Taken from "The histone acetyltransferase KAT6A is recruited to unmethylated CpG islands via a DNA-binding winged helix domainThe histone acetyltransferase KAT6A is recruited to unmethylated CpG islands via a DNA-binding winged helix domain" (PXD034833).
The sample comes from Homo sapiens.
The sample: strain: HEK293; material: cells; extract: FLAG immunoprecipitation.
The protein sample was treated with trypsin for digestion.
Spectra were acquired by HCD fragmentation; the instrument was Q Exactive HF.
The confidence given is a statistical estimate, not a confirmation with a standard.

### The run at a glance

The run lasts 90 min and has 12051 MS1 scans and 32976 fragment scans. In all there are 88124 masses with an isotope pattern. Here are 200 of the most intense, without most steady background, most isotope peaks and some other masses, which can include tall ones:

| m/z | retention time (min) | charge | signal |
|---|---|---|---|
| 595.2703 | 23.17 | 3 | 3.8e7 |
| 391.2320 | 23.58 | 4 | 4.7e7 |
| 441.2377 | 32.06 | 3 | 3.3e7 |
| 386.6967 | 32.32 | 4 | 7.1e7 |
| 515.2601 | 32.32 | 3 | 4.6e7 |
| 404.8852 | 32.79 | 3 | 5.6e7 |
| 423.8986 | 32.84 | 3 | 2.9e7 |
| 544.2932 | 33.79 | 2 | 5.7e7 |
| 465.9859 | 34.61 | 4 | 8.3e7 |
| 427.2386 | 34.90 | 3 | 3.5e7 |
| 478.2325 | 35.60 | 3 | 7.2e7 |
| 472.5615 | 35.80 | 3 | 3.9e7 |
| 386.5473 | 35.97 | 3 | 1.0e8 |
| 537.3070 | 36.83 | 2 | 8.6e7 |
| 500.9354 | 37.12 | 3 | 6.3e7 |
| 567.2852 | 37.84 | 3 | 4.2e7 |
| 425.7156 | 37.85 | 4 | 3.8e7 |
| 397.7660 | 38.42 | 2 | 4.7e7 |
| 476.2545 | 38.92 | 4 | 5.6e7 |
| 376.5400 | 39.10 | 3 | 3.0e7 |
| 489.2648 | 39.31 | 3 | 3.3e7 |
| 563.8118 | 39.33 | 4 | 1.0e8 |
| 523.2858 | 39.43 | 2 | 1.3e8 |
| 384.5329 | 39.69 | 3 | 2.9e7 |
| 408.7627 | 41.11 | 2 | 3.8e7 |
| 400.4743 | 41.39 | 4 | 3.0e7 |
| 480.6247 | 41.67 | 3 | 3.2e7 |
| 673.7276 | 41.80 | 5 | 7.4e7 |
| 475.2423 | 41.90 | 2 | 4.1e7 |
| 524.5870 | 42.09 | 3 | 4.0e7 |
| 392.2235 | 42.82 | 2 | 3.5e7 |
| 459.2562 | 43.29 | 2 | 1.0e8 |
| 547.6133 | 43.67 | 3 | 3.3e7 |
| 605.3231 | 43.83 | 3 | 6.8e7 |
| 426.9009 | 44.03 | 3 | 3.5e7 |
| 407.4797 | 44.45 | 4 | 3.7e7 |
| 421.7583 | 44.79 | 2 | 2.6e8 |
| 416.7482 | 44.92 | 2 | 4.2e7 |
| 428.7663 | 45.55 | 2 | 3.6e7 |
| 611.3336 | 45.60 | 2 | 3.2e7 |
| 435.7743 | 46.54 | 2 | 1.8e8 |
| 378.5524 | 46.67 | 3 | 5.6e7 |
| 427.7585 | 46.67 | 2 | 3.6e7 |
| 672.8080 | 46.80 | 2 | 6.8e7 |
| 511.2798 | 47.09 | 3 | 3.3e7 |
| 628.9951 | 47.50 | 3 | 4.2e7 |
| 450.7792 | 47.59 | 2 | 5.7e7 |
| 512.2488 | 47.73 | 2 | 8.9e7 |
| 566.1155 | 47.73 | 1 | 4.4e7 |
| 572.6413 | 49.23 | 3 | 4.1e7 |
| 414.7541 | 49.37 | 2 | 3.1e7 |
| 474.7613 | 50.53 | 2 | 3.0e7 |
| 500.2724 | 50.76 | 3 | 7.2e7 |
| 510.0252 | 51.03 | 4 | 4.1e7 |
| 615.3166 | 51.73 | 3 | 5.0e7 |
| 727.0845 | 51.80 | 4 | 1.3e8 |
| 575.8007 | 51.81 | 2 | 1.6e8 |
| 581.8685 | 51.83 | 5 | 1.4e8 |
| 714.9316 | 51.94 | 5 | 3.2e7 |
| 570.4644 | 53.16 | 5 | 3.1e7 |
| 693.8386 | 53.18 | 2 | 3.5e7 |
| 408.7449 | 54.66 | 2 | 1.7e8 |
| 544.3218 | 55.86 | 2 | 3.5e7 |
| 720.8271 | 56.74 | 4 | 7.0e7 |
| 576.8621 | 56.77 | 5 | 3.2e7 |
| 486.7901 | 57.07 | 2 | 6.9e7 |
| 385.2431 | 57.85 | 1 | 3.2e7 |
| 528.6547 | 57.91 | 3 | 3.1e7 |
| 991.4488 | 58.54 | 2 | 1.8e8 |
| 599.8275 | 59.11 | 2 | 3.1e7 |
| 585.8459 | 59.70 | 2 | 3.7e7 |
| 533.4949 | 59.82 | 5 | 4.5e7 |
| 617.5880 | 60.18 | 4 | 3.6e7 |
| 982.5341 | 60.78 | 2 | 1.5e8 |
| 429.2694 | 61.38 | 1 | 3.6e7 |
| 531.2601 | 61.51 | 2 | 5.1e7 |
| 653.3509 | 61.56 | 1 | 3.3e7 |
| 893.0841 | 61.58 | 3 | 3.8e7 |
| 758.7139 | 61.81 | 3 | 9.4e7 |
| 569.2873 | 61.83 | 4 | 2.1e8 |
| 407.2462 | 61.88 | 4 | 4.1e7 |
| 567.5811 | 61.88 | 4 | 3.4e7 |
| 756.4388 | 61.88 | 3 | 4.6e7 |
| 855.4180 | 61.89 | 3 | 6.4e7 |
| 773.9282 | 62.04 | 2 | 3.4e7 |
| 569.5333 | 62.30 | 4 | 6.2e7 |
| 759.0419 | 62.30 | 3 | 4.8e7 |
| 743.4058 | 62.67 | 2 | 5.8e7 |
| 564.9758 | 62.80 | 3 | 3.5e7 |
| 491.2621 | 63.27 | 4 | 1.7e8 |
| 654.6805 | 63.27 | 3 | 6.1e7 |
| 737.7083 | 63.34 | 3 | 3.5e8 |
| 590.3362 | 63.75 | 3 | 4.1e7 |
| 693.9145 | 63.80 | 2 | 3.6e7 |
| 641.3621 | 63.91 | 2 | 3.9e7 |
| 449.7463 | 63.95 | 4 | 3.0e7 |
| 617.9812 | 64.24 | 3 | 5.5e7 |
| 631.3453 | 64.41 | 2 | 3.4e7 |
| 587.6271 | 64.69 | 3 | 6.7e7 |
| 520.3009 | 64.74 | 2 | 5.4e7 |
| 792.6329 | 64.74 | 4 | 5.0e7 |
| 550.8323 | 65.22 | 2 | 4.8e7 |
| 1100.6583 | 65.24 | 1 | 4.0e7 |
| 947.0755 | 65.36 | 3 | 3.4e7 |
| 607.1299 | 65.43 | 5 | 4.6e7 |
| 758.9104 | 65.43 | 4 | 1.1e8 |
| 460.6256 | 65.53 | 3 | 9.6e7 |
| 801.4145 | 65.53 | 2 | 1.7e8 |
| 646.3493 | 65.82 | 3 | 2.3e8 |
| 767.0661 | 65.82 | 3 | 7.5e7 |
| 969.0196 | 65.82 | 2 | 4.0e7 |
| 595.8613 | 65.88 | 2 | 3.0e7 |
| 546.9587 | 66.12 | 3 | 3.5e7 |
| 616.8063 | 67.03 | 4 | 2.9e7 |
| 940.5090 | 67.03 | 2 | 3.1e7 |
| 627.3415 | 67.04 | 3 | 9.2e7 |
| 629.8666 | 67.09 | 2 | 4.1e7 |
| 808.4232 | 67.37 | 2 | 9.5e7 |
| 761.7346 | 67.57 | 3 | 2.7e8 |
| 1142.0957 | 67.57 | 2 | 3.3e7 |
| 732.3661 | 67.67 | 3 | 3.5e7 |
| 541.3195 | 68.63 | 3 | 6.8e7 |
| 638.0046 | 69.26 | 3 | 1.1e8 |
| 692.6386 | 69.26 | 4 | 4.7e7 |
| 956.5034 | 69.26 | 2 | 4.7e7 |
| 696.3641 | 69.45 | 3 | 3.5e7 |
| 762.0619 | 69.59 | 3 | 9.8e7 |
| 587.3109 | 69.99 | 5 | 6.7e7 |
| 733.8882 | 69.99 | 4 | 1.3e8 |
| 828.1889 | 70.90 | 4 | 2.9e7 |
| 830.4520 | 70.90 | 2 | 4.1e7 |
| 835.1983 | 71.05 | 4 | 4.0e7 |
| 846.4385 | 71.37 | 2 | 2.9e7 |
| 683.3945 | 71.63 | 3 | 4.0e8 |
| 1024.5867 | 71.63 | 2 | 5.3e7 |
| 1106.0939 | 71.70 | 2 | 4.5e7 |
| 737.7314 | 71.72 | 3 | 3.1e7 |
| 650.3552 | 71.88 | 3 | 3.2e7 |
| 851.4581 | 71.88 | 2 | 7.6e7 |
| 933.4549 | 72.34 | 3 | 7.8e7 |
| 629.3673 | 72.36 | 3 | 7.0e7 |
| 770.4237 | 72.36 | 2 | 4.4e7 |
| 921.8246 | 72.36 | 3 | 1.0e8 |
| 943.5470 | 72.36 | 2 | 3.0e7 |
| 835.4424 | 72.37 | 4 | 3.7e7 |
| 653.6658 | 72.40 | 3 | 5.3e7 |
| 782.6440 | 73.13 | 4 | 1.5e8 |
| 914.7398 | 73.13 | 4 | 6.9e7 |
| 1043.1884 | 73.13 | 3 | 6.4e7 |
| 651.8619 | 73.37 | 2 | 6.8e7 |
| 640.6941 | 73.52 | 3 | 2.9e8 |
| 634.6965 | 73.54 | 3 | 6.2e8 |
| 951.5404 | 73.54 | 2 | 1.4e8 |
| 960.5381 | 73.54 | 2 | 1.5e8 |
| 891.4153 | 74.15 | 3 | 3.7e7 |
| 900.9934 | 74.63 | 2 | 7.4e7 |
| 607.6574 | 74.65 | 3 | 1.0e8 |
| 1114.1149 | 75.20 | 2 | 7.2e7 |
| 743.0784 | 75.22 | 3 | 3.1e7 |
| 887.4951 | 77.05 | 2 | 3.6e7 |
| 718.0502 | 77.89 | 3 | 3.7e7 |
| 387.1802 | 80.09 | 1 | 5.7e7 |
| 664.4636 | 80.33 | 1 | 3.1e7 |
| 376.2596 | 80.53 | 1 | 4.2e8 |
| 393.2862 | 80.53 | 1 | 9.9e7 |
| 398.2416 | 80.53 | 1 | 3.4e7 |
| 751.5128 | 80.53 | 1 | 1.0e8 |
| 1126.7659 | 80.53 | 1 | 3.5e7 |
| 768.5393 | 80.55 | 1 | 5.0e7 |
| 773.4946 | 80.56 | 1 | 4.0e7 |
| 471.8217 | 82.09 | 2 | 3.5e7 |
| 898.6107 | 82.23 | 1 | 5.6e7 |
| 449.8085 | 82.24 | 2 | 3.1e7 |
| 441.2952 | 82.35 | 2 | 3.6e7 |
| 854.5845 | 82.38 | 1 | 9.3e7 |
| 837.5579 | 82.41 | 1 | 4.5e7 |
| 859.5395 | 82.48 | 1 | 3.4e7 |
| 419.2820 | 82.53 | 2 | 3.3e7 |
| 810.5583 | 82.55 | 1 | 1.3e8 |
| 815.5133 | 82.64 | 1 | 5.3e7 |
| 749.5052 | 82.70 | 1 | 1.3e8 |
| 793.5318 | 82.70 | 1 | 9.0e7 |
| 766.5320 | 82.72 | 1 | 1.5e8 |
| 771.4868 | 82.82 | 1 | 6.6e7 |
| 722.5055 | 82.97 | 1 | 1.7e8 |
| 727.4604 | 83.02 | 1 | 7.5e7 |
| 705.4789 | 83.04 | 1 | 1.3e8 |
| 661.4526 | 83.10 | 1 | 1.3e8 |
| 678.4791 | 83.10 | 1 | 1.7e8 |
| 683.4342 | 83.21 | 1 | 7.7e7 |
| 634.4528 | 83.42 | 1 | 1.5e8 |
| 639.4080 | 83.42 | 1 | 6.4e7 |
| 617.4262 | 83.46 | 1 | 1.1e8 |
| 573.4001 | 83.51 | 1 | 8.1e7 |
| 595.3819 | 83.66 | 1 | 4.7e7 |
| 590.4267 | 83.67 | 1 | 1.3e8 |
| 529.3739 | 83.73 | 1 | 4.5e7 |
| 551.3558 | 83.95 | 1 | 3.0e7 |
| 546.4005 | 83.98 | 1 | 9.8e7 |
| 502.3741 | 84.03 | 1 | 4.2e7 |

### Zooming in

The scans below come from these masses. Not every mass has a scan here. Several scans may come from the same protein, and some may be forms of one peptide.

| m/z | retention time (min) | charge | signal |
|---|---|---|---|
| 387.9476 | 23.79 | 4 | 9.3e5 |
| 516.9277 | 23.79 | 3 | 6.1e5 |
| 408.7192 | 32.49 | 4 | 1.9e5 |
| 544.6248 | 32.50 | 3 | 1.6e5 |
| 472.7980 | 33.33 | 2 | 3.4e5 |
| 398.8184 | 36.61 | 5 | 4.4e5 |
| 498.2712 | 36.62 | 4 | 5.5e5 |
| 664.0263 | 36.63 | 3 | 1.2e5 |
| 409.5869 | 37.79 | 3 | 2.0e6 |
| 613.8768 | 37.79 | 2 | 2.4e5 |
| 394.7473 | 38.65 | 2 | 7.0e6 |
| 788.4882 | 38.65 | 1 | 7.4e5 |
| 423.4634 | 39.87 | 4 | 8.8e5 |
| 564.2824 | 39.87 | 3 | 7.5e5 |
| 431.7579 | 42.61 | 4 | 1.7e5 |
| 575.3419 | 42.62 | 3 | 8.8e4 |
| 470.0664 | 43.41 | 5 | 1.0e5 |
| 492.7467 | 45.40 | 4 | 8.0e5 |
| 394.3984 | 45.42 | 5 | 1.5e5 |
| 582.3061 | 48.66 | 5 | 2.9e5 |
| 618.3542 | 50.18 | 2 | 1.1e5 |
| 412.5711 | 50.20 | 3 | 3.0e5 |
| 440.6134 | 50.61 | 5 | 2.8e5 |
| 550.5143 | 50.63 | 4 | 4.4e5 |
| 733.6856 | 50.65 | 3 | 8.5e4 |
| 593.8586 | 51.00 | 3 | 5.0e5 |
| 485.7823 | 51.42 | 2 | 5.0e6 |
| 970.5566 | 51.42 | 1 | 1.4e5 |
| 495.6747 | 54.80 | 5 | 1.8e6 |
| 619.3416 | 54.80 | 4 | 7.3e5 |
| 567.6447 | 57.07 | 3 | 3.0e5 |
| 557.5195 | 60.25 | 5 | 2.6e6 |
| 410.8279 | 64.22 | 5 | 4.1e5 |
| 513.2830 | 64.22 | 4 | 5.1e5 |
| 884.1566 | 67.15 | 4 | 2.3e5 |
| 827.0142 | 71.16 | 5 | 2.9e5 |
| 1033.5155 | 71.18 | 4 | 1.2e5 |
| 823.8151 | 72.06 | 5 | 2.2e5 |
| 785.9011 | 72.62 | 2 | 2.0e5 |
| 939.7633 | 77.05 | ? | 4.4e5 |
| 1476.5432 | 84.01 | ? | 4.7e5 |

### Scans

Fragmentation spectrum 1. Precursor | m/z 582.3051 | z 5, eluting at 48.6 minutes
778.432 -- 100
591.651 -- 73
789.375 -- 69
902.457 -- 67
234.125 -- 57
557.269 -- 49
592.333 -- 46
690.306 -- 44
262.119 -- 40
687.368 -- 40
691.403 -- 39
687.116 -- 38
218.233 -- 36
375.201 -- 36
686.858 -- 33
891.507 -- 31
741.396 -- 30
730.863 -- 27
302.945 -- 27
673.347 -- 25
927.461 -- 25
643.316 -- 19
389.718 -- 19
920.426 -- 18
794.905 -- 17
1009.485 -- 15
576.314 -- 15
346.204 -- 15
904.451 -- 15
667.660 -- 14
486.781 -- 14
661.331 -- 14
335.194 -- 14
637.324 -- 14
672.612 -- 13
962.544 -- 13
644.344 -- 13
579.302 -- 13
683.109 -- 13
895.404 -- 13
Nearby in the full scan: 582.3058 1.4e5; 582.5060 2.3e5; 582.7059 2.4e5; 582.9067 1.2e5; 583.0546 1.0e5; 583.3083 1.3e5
Ion assignments:
335.19	y3 +TSK
592.33	y5 +EK
691.40	y6 +V
346.20	y6++
778.43	y7 +S
389.72	y7++
891.51	y8 +L
962.54	y9 +A
895.40	b8
Peptide call: YGFREGQGLGKHEQGLSTALSVEKTSK
Chance of being right: 0.90
From: Splicing factor 45 (RBM17, Q96I25)
Likely also present: NFLVEEEQR (2+, m/z 582.29): b2 262.12, b3 375.20, y5 690.31, y6 789.38, y7 902.46

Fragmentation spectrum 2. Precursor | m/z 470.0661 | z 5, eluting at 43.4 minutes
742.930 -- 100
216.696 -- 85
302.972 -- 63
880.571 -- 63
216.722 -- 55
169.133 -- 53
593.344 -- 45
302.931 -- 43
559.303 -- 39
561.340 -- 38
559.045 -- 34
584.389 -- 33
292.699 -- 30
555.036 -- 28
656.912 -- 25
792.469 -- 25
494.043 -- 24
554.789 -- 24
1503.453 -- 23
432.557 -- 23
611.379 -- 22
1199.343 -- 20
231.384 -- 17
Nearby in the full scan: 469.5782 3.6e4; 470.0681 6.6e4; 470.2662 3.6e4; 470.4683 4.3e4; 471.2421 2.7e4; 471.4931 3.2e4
Ion assignments:
584.39	y5
292.70	y5++
880.57	y8 +PAK
742.93	y14++
792.47	y15++ +V
593.34	y17+++ +PP
Peptide call: EMLPPPPVSSSSQKPAKPALKR at M+1
Chance of being right: 0.60
From: AF4/FMR2 family member 1 (AFF1, P51825), if the peptide is right

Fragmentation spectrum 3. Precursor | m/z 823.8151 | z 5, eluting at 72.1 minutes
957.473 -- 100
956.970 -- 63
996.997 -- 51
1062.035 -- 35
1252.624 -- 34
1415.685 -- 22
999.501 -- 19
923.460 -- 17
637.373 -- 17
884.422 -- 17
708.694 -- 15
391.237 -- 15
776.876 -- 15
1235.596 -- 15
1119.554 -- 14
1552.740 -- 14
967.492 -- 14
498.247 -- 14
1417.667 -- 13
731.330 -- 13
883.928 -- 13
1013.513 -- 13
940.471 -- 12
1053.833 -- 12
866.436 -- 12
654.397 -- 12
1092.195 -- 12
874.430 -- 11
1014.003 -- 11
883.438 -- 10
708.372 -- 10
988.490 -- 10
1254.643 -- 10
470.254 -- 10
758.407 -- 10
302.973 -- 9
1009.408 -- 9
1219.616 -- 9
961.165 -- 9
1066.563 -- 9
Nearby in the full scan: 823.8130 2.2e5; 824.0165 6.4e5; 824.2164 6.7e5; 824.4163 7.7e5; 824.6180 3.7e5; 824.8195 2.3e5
Ion assignments:
391.24	y3 +MLK
637.37	y5 +FV
866.44	y7 +ND
967.49	y8 +T
1066.56	y9 +V
1252.62	y11 +GE
1415.69	y12 +Y
1552.74	y13 +H
776.88	y13++
956.97	y17++
1013.51	y18++ +L
1062.04	y19++ +P
654.40	b6
1235.60	b11
883.44	b16++
997.00	b18++ +IN
940.47	b9-NH3
470.25	b9-H2O++
874.43	b16-H2O++
988.49	b18-NH3++
957.47	y17++ M+1
Peptide call: LIKNNASTDYDLSDKSINPLGGFVHYGEVTNDFVMLK
Chance of being right: 0.90
From: Large ribosomal subunit protein uL3 (RPL3, P39023)

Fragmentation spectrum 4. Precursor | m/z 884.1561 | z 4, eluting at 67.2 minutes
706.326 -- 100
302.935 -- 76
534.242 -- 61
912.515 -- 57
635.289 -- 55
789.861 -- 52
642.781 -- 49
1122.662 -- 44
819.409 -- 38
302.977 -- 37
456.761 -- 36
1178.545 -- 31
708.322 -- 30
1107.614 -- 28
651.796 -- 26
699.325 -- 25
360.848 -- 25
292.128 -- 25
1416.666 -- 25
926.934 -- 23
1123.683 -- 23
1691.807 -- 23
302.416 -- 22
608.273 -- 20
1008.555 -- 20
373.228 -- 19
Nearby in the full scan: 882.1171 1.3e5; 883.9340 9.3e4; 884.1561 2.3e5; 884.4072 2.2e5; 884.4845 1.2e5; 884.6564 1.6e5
Ion assignments:
534.24	y5
635.29	y6 +T
706.33	y7 +A
819.41	y8 +L
1178.55	y11 +C(cam)AQ
608.27	b10++
651.80	b11++ +S
708.32	b12++ +I
789.86	b13++ +Y
1691.81	b14 +I
642.78	b11-H2O++
699.33	b12-H2O++
Peptide call: ELHRESSNFDSIYIC(cam)PSTFAC(cam)AQLATGAAC(cam)R at M+1
Chance of being right: 0.90
From: Protein deacetylase HDAC6 (HDAC6, Q9UBN7)

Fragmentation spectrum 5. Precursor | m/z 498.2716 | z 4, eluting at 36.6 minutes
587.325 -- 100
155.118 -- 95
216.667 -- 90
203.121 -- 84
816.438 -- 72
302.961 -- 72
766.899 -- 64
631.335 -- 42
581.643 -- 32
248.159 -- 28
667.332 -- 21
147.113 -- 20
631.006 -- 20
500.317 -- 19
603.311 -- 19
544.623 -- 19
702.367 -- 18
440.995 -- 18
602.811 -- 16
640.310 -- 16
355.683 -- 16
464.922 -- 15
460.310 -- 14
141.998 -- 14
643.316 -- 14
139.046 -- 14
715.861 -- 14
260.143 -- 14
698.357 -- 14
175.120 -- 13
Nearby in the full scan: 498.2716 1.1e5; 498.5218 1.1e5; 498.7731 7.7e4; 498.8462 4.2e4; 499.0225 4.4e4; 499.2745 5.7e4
Ion assignments:
147.11	y1 +K
248.16	y2 +T
460.31	y4 +LV
702.37	y13++
766.90	y14++ +E
816.44	y15++ +V
544.62	y15+++
631.01	y17+++ +MK
587.33	b5
581.64	b16+++
203.12	a2
260.14	int MK
631.34	y17+++ M+1
Peptide call: VMKVEDREGPSSSKLVTK
Chance of being right: 0.90
From: Protein deacetylase HDAC6 (HDAC6, Q9UBN7)

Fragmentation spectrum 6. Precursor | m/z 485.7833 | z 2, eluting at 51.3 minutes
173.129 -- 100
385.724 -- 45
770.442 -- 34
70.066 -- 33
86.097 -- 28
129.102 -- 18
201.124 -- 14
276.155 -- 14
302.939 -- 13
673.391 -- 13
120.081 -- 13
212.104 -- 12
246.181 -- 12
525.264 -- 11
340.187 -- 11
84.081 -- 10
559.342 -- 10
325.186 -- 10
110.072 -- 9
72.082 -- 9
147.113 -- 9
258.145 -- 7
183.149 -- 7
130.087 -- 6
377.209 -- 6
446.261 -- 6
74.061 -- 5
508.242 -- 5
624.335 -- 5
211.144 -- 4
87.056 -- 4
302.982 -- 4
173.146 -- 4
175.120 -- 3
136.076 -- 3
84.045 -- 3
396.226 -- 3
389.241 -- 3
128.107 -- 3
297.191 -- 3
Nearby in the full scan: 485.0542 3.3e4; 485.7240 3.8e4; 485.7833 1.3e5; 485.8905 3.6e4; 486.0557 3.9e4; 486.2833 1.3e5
Ion assignments:
147.11	y1 +K
246.18	y2 +V
446.26	y4 +AE
559.34	y5 +L
673.39	y6 +N
770.44	y7 +P
385.72	y7++
201.12	b2 +SI
129.10	y1-H2O
130.09	y1-NH3
377.21	y7-NH3++
173.13	a2
183.15	int IP-CO
211.14	int IP
212.10	int PN
325.19	int IPN
396.23	int PNLA
525.26	int PNLAE
624.34	int PNLAEV
70.07	imm. P
72.08	imm. V
84.05	imm. E-H2O
84.08	imm. K-NH3
86.10	imm. L/I
87.06	imm. N
Peptide call: SIPNLAEVK
Chance of being right: 0.99
From: Protein deacetylase HDAC6 (HDAC6, Q9UBN7)

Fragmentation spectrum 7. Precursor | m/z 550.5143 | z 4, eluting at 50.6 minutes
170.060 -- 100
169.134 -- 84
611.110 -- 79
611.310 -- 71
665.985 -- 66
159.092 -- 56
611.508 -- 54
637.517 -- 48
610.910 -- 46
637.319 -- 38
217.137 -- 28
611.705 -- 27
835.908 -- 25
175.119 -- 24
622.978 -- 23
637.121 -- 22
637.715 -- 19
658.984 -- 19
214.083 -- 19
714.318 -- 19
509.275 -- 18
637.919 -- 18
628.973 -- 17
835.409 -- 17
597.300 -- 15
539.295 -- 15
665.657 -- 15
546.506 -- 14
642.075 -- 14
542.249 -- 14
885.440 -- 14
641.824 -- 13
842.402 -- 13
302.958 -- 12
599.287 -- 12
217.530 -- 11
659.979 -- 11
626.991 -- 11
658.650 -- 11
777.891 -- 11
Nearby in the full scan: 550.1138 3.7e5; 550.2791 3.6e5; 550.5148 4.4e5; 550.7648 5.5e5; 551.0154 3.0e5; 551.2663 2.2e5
Ion assignments:
599.29	y5
714.32	y6 +D
842.40	y7 +K
509.28	y13+++
885.44	y15++ +ED
628.97	y16+++ +D
159.09	imm. W
Peptide call: WQDEDGKKQLEKDFSSMK
Chance of being right: 0.90
From: Large ribosomal subunit protein uL3 (RPL3, P39023)

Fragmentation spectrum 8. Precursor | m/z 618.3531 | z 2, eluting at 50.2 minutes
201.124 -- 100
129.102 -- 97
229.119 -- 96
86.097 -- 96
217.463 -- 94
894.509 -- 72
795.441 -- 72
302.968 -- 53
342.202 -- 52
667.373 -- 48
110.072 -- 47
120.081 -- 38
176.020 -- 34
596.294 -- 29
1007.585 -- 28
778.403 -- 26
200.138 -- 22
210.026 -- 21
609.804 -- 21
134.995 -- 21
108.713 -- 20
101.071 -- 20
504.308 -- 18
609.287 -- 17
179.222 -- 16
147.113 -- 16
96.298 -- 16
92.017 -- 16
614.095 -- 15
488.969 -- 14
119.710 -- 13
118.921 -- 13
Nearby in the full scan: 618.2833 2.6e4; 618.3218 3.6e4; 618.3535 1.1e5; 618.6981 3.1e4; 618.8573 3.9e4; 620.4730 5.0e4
Ion assignments:
147.11	y1 +K
504.31	y5
667.37	y6 +Y
795.44	y7 +Q
894.51	y8 +V
1007.59	y9 +L
229.12	b2 +DL
342.20	b3 +L
129.10	y1-H2O
778.40	y7-NH3
201.12	a2
86.10	imm. L/I
101.07	imm. Q
Peptide call: DLLVQYATGKK
Chance of being right: 0.99
From: Protein SDA1 homolog (SDAD1, Q9NVU7)

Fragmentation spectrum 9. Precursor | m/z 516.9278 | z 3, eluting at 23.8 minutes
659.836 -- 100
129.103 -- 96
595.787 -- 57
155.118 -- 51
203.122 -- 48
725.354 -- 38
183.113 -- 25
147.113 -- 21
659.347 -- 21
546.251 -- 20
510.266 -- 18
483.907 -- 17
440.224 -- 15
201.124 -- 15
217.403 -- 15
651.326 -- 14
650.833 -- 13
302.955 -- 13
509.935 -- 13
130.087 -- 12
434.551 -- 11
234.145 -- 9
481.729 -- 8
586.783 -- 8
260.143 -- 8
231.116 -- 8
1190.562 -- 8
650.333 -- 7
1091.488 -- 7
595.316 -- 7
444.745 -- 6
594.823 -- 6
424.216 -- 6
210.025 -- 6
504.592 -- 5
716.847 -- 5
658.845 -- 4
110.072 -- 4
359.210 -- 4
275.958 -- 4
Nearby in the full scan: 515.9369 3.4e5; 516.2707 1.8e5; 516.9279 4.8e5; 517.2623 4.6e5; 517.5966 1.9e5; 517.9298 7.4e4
Against scan 5, this peptide measures about 441.30 Da lighter. Shared peaks include scan 5's y1. Moved by the same mass, divided by the ion's charge: scan 5's y13++ to 481.73 (y9++ here), y14++ to 546.25 (y10++ here), y15++ to 595.79 (y11++ here), y17+++ to 483.91 (y13+++ here).
Ion assignments:
147.11	y1 +K
234.15	y2 +S
424.22	y8++
481.73	y9++ +D
1091.49	y10 +E
546.25	y10++
1190.56	y11 +V
595.79	y11++
659.84	y12++ +K
440.22	y12+++
725.35	y13++ +M
483.91	y13+++
231.12	b2 +VM
359.21	b3 +K
129.10	y1-H2O
130.09	y1-NH3
586.78	y11-H2O++
650.83	y12-H2O++
651.33	y12-NH3++
716.85	y13-NH3++
203.12	a2
260.14	int MK
Peptide call: VMKVEDREGPSSSK
Chance of being right: 0.99
From: Protein deacetylase HDAC6 (HDAC6, Q9UBN7)

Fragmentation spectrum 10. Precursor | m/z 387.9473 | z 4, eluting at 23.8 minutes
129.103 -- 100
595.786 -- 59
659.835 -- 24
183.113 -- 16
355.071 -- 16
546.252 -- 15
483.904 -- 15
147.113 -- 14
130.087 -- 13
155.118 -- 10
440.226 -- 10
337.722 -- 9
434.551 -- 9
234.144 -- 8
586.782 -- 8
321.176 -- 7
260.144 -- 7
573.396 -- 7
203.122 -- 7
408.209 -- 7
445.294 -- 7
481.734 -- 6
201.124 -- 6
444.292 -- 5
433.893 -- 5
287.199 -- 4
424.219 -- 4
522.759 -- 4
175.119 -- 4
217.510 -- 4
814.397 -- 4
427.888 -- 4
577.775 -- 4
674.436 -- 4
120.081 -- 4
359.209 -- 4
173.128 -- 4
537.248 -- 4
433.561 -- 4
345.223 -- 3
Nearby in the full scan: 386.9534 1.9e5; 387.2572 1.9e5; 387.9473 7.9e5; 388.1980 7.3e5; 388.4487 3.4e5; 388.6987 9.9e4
Same neutral mass as scan 9, in a different charge state and at about the same time. Shared peaks include scan 9's y2, y8++, y9++, y10++, y11++, y12++, y12+++ and y13+++.
Ion assignments:
147.11	y1 +K
234.14	y2 +S
321.18	y3 +S
408.21	y4 +S
424.22	y8++
481.73	y9++ +D
546.25	y10++ +E
595.79	y11++ +V
659.84	y12++ +K
440.23	y12+++
483.90	y13+++ +M
359.21	b3 +VMK
522.76	b9++
129.10	y1-H2O
130.09	y1-NH3
537.25	y10-H2O++
586.78	y11-H2O++
203.12	a2
260.14	int MK
Peptide call: VMKVEDREGPSSSK
Chance of being right: 0.99
From: Protein deacetylase HDAC6 (HDAC6, Q9UBN7)

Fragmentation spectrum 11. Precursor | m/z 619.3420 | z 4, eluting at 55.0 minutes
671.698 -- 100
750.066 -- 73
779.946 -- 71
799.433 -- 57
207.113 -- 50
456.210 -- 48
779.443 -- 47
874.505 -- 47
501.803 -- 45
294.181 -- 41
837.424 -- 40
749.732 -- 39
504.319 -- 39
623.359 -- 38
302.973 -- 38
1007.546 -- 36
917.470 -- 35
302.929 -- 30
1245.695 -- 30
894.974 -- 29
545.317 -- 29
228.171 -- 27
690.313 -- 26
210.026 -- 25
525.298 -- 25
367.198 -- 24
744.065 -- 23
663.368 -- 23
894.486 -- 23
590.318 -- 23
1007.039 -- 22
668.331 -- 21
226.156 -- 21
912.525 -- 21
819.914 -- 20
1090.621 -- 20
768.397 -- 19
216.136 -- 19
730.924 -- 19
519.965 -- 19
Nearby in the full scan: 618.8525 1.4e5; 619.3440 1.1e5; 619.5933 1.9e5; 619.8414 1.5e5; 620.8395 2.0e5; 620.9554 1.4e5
Ion assignments:
367.20	y3 +GYK
799.43	y7
912.53	y8 +L
525.30	y9++ +H
1245.70	y11 +PV
623.36	y11++
730.92	y13++ +SK
779.44	y14++ +P
519.97	y14+++
894.49	y16++ +DD
1007.04	y18++ +PK
671.70	y18+++
749.73	y20+++ +SF
228.17	b2 +VK
917.47	b8
456.21	int PKDD
750.07	y20+++ M+1
779.95	y14++ M+1
1007.55	y18++ M+1
Peptide call: VKSFPKDDPSKPVHLTAFLGYK
Chance of being right: 0.90
From: Large ribosomal subunit protein uL3 (RPL3, P39023)

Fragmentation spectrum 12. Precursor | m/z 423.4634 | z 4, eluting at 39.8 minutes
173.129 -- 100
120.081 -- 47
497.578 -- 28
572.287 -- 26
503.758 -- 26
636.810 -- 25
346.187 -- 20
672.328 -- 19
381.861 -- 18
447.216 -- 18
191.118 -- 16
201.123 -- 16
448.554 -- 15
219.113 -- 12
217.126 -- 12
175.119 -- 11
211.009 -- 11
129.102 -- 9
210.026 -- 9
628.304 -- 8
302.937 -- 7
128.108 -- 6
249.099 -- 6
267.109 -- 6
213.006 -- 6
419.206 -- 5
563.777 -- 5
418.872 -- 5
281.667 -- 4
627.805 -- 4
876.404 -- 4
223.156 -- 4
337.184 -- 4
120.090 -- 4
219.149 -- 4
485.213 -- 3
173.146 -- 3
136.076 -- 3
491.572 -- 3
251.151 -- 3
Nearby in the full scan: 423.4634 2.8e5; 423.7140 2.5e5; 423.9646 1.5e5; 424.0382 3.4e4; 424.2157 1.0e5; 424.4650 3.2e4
Ion assignments:
175.12	y1 +R
281.67	y4++ +CKR
346.19	y5++ +E
447.22	y7++ +SD
503.76	y8++ +I
572.29	y9++ +H
381.86	y9+++
636.81	y10++ +E
672.33	y11++ +A
448.55	y11+++
497.58	y12+++ +F
201.12	b2 +TV
337.18	y5-H2O++
876.40	y7-NH3
563.78	y9-NH3++
627.81	y10-H2O++
173.13	a2
419.21	precursor-NH3++++
191.12	int FA-CO
219.11	int FA
223.16	int HI-CO
249.10	int EH-H2O
251.15	int HI
267.11	int EH
485.21	int FAEH
120.08	imm. F
Peptide call: TVFAEHISDECKRR
Chance of being right: 0.99
From: Large ribosomal subunit protein uL3 (RPL3, P39023)

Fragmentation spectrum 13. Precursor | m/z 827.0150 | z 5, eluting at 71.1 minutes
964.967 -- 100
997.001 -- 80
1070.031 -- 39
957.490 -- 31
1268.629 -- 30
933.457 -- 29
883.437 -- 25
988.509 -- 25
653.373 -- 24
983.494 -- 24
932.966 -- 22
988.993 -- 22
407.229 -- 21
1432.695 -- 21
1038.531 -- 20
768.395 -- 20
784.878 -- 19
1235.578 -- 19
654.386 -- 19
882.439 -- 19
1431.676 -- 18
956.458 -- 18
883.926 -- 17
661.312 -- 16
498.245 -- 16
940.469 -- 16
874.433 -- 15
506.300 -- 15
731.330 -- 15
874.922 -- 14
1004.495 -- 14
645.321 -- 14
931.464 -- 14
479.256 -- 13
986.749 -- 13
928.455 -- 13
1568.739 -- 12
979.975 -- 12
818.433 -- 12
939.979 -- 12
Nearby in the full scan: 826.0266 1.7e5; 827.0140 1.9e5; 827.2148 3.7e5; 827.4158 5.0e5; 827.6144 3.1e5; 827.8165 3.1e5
Against scan 3, the neutral mass is about 16.00 Da heavier. Recurring here: scan 3's b6, b11, b16++ and b18++. Moved by the same mass: scan 3's y3 to 407.23, y5 to 653.37, y7 to 882.44, y8 to 983.49, y11 to 1268.63.
Ion assignments:
407.23	y3 +M(ox)LK
506.30	y4 +V
653.37	y5 +F
768.40	y6 +D
882.44	y7 +N
983.49	y8 +T
1268.63	y11 +GEV
1431.68	y12 +Y
1568.74	y13 +H
784.88	y13++
964.97	y17++
1070.03	y19++ +PL
928.46	y25+++
1004.50	y27+++ +DL
654.39	b6
957.49	b9 +STD
479.26	b9++
1235.58	b11 +YD
883.44	b16++
939.98	b17++ +I
997.00	b18++ +N
932.97	y17-CH4SO++
956.46	y17-NH3++
940.47	b9-NH3
874.43	b16-H2O++
874.92	b16-NH3++
931.46	b17-NH3++
Peptide call: LIKNNASTDYDLSDKSINPLGGFVHYGEVTNDFVM(ox)LK
Chance of being right: 0.99
From: Large ribosomal subunit protein uL3 (RPL3, P39023)

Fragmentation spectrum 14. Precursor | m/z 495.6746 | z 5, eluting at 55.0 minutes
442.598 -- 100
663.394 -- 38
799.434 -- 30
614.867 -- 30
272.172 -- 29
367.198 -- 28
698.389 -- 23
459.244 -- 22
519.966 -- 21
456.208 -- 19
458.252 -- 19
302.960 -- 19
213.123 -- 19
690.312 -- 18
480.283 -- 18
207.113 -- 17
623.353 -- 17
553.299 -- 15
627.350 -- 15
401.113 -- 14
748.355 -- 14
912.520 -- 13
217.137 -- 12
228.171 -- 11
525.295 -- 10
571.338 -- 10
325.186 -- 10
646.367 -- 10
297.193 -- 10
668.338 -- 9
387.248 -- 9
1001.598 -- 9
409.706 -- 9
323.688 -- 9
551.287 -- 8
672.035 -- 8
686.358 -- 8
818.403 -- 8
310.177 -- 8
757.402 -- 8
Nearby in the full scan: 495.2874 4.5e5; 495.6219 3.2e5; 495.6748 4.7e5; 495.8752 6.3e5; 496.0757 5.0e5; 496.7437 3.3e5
Same neutral mass as scan 11, at another charge and at about the same time. Shared peaks include scan 11's b2, y3, y7, y8, y9++, y11++ and y14+++.
Ion assignments:
310.18	y2 +YK
367.20	y3 +G
480.28	y4 +L
627.35	y5 +F
698.39	y6 +A
799.43	y7 +T
912.52	y8 +L
525.30	y9++ +H
623.35	y11++ +PV
519.97	y14+++ +PSK
228.17	b2 +VK
459.24	b8++
551.29	b10++ +PS
297.19	b3-H2O
456.21	int PKDD
646.37	int PSKPVH
Peptide call: VKSFPKDDPSKPVHLTAFLGYK
Chance of being right: 0.99
From: Large ribosomal subunit protein uL3 (RPL3, P39023)

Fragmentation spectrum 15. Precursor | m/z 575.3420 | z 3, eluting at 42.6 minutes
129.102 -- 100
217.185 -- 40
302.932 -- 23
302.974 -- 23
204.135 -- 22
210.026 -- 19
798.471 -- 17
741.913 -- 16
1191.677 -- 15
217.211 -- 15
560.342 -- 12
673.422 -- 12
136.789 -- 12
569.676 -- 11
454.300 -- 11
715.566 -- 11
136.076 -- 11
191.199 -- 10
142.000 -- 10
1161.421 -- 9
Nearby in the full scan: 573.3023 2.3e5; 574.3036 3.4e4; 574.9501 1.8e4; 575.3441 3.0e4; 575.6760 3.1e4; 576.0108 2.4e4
Ion assignments:
204.14	y2 +GK
560.34	y5 +IKD
673.42	y6 +L
1191.68	y11
741.91	y13++ +YK
798.47	y14++ +I
129.10	y1-H2O
569.68	precursor-NH3+++
136.08	imm. Y
Peptide call: KIYKIGQGYLIKDGK
Chance of being right: 0.90
From: Large ribosomal subunit protein uL3 (RPL3, P39023)

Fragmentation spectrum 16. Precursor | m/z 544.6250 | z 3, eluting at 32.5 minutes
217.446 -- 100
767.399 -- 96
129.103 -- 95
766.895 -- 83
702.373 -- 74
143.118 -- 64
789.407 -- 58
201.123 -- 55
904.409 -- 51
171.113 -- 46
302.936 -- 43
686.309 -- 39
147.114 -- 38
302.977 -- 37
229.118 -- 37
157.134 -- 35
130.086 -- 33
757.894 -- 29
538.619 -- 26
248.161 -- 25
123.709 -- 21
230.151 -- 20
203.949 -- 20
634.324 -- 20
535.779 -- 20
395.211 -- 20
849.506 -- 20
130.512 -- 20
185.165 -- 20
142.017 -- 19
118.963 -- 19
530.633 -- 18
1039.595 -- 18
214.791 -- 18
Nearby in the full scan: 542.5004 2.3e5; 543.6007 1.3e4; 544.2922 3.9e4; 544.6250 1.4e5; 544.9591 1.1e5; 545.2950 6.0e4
Compared with scan 5, the neutral mass is about 358.20 Da lighter. Recurring here: scan 5's y1, y2, y13++ and y14++. Shifted by that mass: scan 5's b5 to 229.12 (b2 here).
Ion assignments:
147.11	y1 +K
248.16	y2 +T
849.51	y8
702.37	y13++
766.90	y14++ +E
229.12	b2 +VE
686.31	b6
129.10	y1-H2O
130.09	y1-NH3
230.15	y2-H2O
757.89	y14-H2O++
634.32	b12-H2O++
201.12	a2
538.62	precursor-H2O+++
767.40	y14++ M+1
Peptide call: VEDREGPSSSKLVTK
Chance of being right: 0.90
From: Protein deacetylase HDAC6 (HDAC6, Q9UBN7)

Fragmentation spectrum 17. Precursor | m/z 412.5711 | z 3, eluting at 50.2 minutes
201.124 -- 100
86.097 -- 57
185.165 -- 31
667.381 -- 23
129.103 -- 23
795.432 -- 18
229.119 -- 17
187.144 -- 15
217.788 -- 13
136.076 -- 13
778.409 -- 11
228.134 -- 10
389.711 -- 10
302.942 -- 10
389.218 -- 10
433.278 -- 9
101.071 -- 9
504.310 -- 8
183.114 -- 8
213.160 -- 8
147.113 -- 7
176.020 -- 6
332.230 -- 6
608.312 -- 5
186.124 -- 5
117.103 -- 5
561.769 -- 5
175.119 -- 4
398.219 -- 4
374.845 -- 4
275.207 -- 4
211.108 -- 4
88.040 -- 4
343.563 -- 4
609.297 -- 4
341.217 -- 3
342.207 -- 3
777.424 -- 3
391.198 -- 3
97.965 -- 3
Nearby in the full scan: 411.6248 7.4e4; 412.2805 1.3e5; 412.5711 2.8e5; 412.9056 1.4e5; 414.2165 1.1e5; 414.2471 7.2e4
The same neutral mass as scan 8, at another charge and at about the same time. The peaks in common include scan 8's b2, b3, y1, y5, y6 and y7.
Ion assignments:
147.11	y1 +K
275.21	y2 +K
332.23	y3 +G
433.28	y4 +T
504.31	y5 +A
667.38	y6 +Y
795.43	y7 +Q
398.22	y7++
229.12	b2 +DL
342.21	b3 +L
129.10	y1-H2O
777.42	y7-H2O
778.41	y7-NH3
389.22	y7-H2O++
389.71	y7-NH3++
211.11	b2-H2O
88.04	a1
201.12	a2
185.17	int LV-CO
186.12	int GK
213.16	int LV
228.13	int VQ
341.22	int LVQ
391.20	int VQY
86.10	imm. L/I
101.07	imm. Q
136.08	imm. Y
Peptide call: DLLVQYATGKK
Chance of being right: 0.99
From: Protein SDA1 homolog (SDAD1, Q9NVU7)

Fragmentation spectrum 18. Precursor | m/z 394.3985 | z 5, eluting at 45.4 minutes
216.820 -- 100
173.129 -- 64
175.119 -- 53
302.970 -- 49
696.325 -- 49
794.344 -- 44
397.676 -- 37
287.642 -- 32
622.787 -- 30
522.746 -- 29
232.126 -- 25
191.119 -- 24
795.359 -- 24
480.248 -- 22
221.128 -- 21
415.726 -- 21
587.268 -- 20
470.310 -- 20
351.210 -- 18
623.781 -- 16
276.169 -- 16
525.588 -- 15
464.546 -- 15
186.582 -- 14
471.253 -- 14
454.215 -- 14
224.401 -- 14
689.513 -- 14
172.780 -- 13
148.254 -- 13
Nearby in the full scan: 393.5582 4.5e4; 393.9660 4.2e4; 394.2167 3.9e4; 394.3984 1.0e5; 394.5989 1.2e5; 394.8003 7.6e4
Ion assignments:
175.12	y1 +R
232.13	y3++ +C(cam)K
794.34	y6 +SDE
397.68	y6++
454.22	y7++ +I
522.75	y8++ +H
587.27	y9++ +E
622.79	y10++ +A
696.33	y11++ +F
464.55	y11+++
287.64	y4-H2O++
221.13	a2
276.17	int FK
Peptide call: TFKTVFAEHISDEC(cam)KR
Chance of being right: 0.99
From: Large ribosomal subunit protein uL3 (RPL3, P39023)

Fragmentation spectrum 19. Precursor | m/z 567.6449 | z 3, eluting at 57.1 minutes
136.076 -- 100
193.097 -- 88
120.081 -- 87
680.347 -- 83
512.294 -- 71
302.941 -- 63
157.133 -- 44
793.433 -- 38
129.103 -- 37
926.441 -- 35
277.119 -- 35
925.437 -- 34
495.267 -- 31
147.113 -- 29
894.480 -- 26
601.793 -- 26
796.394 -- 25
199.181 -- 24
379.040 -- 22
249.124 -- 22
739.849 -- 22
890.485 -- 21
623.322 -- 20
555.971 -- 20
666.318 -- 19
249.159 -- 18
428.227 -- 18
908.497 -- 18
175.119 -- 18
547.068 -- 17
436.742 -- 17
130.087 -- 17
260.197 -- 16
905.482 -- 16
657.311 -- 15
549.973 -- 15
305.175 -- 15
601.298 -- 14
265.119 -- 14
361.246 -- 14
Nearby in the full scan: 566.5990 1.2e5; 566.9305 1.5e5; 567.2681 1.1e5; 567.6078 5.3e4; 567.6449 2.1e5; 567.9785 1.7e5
Ion assignments:
147.11	y1 +K
260.20	y2 +L
361.25	y3 +T
623.32	y5 +MM
680.35	y6 +G
793.43	y7 +I
894.48	y8 +T
512.29	b4
305.18	b5++ +P
908.50	b8 +PTT
129.10	y1-H2O
130.09	y1-NH3
495.27	b4-NH3
890.49	b8-H2O
601.30	int PTTIGM
Peptide call: QLRNPPTTIGMMTLK
Chance of being right: 0.99
From: Telomeric repeat-binding factor 2 (TERF2, Q15554)

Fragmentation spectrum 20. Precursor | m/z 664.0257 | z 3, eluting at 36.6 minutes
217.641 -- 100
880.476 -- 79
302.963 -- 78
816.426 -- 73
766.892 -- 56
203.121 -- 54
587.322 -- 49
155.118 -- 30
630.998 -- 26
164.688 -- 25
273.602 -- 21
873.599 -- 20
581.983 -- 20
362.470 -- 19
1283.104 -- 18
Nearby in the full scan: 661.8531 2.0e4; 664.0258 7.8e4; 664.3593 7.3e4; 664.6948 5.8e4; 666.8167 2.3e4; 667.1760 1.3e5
Same neutral mass as scan 5, at another charge and at about the same time. Shared peaks include that scan's b5, y14++ and y15++.
Ion assignments:
766.89	y14++
816.43	y15++ +V
880.48	y16++ +K
587.32	b5
203.12	a2
Peptide call: VMKVEDREGPSSSKLVTK
Chance of being right: 0.60
From: Protein deacetylase HDAC6 (HDAC6, Q9UBN7), if the peptide is right

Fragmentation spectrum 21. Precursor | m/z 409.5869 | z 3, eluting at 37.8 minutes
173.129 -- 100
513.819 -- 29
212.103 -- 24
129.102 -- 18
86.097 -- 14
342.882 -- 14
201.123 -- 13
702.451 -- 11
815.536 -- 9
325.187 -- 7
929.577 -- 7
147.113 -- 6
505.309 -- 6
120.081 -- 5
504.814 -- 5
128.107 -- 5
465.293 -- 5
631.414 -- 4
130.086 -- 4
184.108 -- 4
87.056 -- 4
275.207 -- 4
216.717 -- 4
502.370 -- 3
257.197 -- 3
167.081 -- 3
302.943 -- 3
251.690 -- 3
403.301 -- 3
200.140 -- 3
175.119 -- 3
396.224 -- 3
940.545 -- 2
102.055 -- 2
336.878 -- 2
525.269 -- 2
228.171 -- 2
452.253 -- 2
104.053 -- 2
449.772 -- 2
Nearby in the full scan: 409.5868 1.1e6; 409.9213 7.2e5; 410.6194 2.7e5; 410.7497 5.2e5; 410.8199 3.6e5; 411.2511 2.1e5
Against scan 6, the neutral mass is about 256.19 Da heavier. Recurring here: scan 6's b2 and y1. Moved by the same mass, divided by the ion's charge: scan 6's y2 to 502.37 (y4 here), y4 to 702.45 (y6 here), y5 to 815.54 (y7 here), y6 to 929.58 (y8 here), y7++ to 513.82 (y9++ here).
Ion assignments:
147.11	y1 +K
275.21	y2 +K
403.30	y3 +K
502.37	y4 +V
251.69	y4++
631.41	y5 +E
702.45	y6 +A
815.54	y7 +L
929.58	y8 +N
465.29	y8++
513.82	y9++ +P
342.88	y9+++
201.12	b2 +SI
129.10	y1-H2O
130.09	y1-NH3
257.20	y2-H2O
504.81	y9-H2O++
505.31	y9-NH3++
173.13	a2
184.11	int PN-CO
212.10	int PN
228.17	int VK
325.19	int IPN
396.22	int PNLA
525.27	int PNLAE
86.10	imm. L/I
87.06	imm. N
102.06	imm. E
Peptide call: SIPNLAEVKKK
Chance of being right: 0.99
From: Protein deacetylase HDAC6 (HDAC6, Q9UBN7)

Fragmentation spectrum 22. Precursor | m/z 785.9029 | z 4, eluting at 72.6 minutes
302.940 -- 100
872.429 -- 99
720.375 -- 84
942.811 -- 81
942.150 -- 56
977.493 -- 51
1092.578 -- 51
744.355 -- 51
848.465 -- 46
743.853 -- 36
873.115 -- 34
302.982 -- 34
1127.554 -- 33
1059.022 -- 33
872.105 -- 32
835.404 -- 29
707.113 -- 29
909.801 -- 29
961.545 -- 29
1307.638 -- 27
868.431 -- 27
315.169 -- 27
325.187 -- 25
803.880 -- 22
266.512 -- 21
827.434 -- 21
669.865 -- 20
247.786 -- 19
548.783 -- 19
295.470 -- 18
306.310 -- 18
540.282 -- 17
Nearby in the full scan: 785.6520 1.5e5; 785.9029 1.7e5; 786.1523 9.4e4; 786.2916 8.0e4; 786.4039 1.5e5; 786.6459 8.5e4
Ion assignments:
720.38	y7
848.47	y8 +K
961.55	y9 +L
1092.58	y10 +M
669.87	y12++ +FV
977.49	y18++
1059.02	y19++ +Y
1127.55	y20++ +H
1307.64	y24++
872.11	y24+++
909.80	y25+++ +L
942.15	y26+++ +P
315.17	b3 +SIN
325.19	int INP
Peptide call: SINPLGGFVHYGEVTNDFVMLKGC(cam)VVGTK at M+2
Chance of being right: 0.90
From: Large ribosomal subunit protein uL3 (RPL3, P39023)

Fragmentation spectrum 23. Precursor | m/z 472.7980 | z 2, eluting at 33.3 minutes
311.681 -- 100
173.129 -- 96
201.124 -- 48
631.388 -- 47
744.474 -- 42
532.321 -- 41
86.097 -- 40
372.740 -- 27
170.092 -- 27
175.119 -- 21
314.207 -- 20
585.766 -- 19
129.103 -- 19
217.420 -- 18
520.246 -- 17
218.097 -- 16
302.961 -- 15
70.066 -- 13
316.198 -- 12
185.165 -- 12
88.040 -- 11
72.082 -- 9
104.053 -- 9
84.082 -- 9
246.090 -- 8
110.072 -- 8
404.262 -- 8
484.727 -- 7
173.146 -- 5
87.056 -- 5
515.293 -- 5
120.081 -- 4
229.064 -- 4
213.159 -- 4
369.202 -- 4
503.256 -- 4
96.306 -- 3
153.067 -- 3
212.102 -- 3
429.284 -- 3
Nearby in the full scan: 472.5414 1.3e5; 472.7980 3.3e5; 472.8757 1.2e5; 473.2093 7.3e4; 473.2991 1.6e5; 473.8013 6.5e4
Ion assignments:
175.12	y1 +R
404.26	y3 +TK
532.32	y4 +Q
631.39	y5 +V
316.20	y5++
744.47	y6 +L
372.74	y6++
429.28	y7++ +L
201.12	b2 +SL
314.21	b3 +L
515.29	y4-NH3
173.13	a2
185.17	int LV-CO
213.16	int LV
72.08	imm. V
84.08	imm. K-NH3
86.10	imm. L/I
Peptide call: SLLVQTKR
Chance of being right: 0.99
From: Large ribosomal subunit protein uL3 (RPL3, P39023)

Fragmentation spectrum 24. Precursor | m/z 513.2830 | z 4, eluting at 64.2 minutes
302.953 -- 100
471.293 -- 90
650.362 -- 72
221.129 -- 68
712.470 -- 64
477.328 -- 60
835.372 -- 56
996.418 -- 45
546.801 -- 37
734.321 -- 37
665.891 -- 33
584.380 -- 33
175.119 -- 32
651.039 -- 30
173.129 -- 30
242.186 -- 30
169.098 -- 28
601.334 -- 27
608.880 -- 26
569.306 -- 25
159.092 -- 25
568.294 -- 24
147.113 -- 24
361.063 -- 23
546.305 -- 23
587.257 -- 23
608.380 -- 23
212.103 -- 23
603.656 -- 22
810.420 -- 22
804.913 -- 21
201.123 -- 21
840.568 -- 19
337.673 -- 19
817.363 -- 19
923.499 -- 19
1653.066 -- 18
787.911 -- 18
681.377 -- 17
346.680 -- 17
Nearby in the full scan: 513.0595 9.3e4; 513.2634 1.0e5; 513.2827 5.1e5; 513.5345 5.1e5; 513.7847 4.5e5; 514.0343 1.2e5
Ion assignments:
147.11	y1 +K
471.29	y4 +PNI
584.38	y5 +L
712.47	y6 +K
840.57	y7 +K
477.33	y8++ +L
608.38	y10++ +FD
665.89	y11++ +D
601.33	y14+++ +REW
650.36	y15+++ +F
835.37	b6
242.19	y2-H2O
817.36	b6-H2O
221.13	a2
212.10	int PN
587.26	int REWD
159.09	imm. W
608.88	y10++ M+1
Peptide call: TFREWDFDLKKLPNIK
Chance of being right: 0.99
From: Translation machinery-associated protein 16 (TMA16, Q96EY4)

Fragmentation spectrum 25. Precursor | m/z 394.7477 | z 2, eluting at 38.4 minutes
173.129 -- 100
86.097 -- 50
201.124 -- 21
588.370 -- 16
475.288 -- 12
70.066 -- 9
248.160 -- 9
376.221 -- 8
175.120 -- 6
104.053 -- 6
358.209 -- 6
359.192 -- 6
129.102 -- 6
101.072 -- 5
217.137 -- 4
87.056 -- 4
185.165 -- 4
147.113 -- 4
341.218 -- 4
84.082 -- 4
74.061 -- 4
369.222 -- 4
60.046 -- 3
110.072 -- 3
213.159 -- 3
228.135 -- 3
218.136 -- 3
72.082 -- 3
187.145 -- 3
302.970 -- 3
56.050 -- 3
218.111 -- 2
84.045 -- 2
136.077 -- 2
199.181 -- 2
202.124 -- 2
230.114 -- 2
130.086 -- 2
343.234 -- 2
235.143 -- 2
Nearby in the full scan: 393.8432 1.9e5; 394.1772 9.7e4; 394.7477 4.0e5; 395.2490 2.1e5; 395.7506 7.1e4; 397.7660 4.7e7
Compared with scan 23, this peptide measures about 156.10 Da lighter. The peaks in common include that scan's b2. Moved by the same mass: that scan's y3 to 248.16 (y2 here), y4 to 376.22 (y3 here), y5 to 475.29 (y4 here), y6 to 588.37 (y5 here).
Ion assignments:
147.11	y1 +K
248.16	y2 +T
376.22	y3 +Q
475.29	y4 +V
588.37	y5 +L
201.12	b2 +SL
129.10	y1-H2O
130.09	y1-NH3
358.21	y3-H2O
359.19	y3-NH3
60.05	a1
173.13	a2
185.17	int LV-CO
213.16	int LV
228.14	int VQ
230.11	int QT
341.22	int LVQ
72.08	imm. V
74.06	imm. T
84.05	imm. Q-NH3
84.08	imm. K-NH3
86.10	imm. L/I
101.07	imm. Q
Peptide call: SLLVQTK
Chance of being right: 0.98
From: Large ribosomal subunit protein uL3 (RPL3, P39023)

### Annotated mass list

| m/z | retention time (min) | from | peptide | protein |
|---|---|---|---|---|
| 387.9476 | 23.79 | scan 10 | VMKVEDREGPSSSK | HDAC6 |
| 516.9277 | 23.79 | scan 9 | VMKVEDREGPSSSK | HDAC6 |
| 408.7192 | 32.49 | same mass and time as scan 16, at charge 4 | VEDREGPSSSKLVTK | HDAC6 |
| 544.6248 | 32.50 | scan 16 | VEDREGPSSSKLVTK | HDAC6 |
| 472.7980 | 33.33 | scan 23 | SLLVQTKR | RPL3 |
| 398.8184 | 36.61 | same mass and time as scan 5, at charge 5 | VMKVEDREGPSSSKLVTK | HDAC6 |
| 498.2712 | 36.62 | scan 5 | VMKVEDREGPSSSKLVTK | HDAC6 |
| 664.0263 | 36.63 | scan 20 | VMKVEDREGPSSSKLVTK (uncertain) | HDAC6, if the peptide is right |
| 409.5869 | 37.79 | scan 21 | SIPNLAEVKKK | HDAC6 |
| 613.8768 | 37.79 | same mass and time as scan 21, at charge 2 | SIPNLAEVKKK | HDAC6 |
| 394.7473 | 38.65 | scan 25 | SLLVQTK | RPL3 |
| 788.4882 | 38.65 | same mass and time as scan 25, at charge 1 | SLLVQTK | RPL3 |
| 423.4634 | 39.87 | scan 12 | TVFAEHISDECKRR | RPL3 |
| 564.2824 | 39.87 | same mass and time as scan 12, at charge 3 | TVFAEHISDECKRR | RPL3 |
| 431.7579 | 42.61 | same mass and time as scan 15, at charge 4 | KIYKIGQGYLIKDGK | RPL3 |
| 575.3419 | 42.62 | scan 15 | KIYKIGQGYLIKDGK | RPL3 |
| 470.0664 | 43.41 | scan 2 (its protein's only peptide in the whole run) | EMLPPPPVSSSSQKPAKPALKR at M+1 (uncertain) | AFF1, if the peptide is right (rests on one peptide) |
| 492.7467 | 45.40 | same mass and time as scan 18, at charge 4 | TFKTVFAEHISDEC(cam)KR | RPL3 |
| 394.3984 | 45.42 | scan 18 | TFKTVFAEHISDEC(cam)KR | RPL3 |
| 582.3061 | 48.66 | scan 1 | YGFREGQGLGKHEQGLSTALSVEKTSK | RBM17 |
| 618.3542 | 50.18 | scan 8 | DLLVQYATGKK | SDAD1 |
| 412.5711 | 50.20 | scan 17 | DLLVQYATGKK | SDAD1 |
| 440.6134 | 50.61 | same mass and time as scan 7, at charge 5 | WQDEDGKKQLEKDFSSMK | RPL3 |
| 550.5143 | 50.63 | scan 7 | WQDEDGKKQLEKDFSSMK | RPL3 |
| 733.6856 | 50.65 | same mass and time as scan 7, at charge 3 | WQDEDGKKQLEKDFSSMK | RPL3 |
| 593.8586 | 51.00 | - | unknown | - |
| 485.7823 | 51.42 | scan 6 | SIPNLAEVK | HDAC6 |
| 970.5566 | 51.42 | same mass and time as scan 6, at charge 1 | SIPNLAEVK | HDAC6 |
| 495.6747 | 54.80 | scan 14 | VKSFPKDDPSKPVHLTAFLGYK | RPL3 |
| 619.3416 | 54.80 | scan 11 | VKSFPKDDPSKPVHLTAFLGYK | RPL3 |
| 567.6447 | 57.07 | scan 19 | QLRNPPTTIGMMTLK | TERF2 |
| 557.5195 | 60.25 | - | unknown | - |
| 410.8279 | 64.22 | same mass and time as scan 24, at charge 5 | TFREWDFDLKKLPNIK | TMA16 |
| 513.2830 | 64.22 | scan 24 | TFREWDFDLKKLPNIK | TMA16 |
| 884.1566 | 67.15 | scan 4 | ELHRESSNFDSIYIC(cam)PSTFAC(cam)AQLATGAAC(cam)R at M+1 | HDAC6 |
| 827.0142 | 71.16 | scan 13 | LIKNNASTDYDLSDKSINPLGGFVHYGEVTNDFVM(ox)LK | RPL3 |
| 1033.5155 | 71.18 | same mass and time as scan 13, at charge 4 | LIKNNASTDYDLSDKSINPLGGFVHYGEVTNDFVM(ox)LK | RPL3 |
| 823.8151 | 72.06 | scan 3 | LIKNNASTDYDLSDKSINPLGGFVHYGEVTNDFVMLK | RPL3 |
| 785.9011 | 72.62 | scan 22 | SINPLGGFVHYGEVTNDFVMLKGC(cam)VVGTK at M+2 | RPL3 |
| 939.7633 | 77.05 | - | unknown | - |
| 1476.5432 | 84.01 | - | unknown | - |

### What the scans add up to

- Scans 3, 7, 11, 12, 13, 14, 15, 18, 22, 23 and 25: 9 peptides of Large ribosomal subunit protein uL3 (RPL3, P39023). These scans cover residues 29-50, 101-117, 137-154, 283-341 and 350-357 of its 403 residues.
- Scans 4, 5, 6, 9, 10, 16 and 21: 6 peptides of Protein deacetylase HDAC6 (HDAC6, Q9UBN7). These scans cover residues 43-53, 558-588 and 836-853 of its 1215 residues. Scan 20 may belong here too.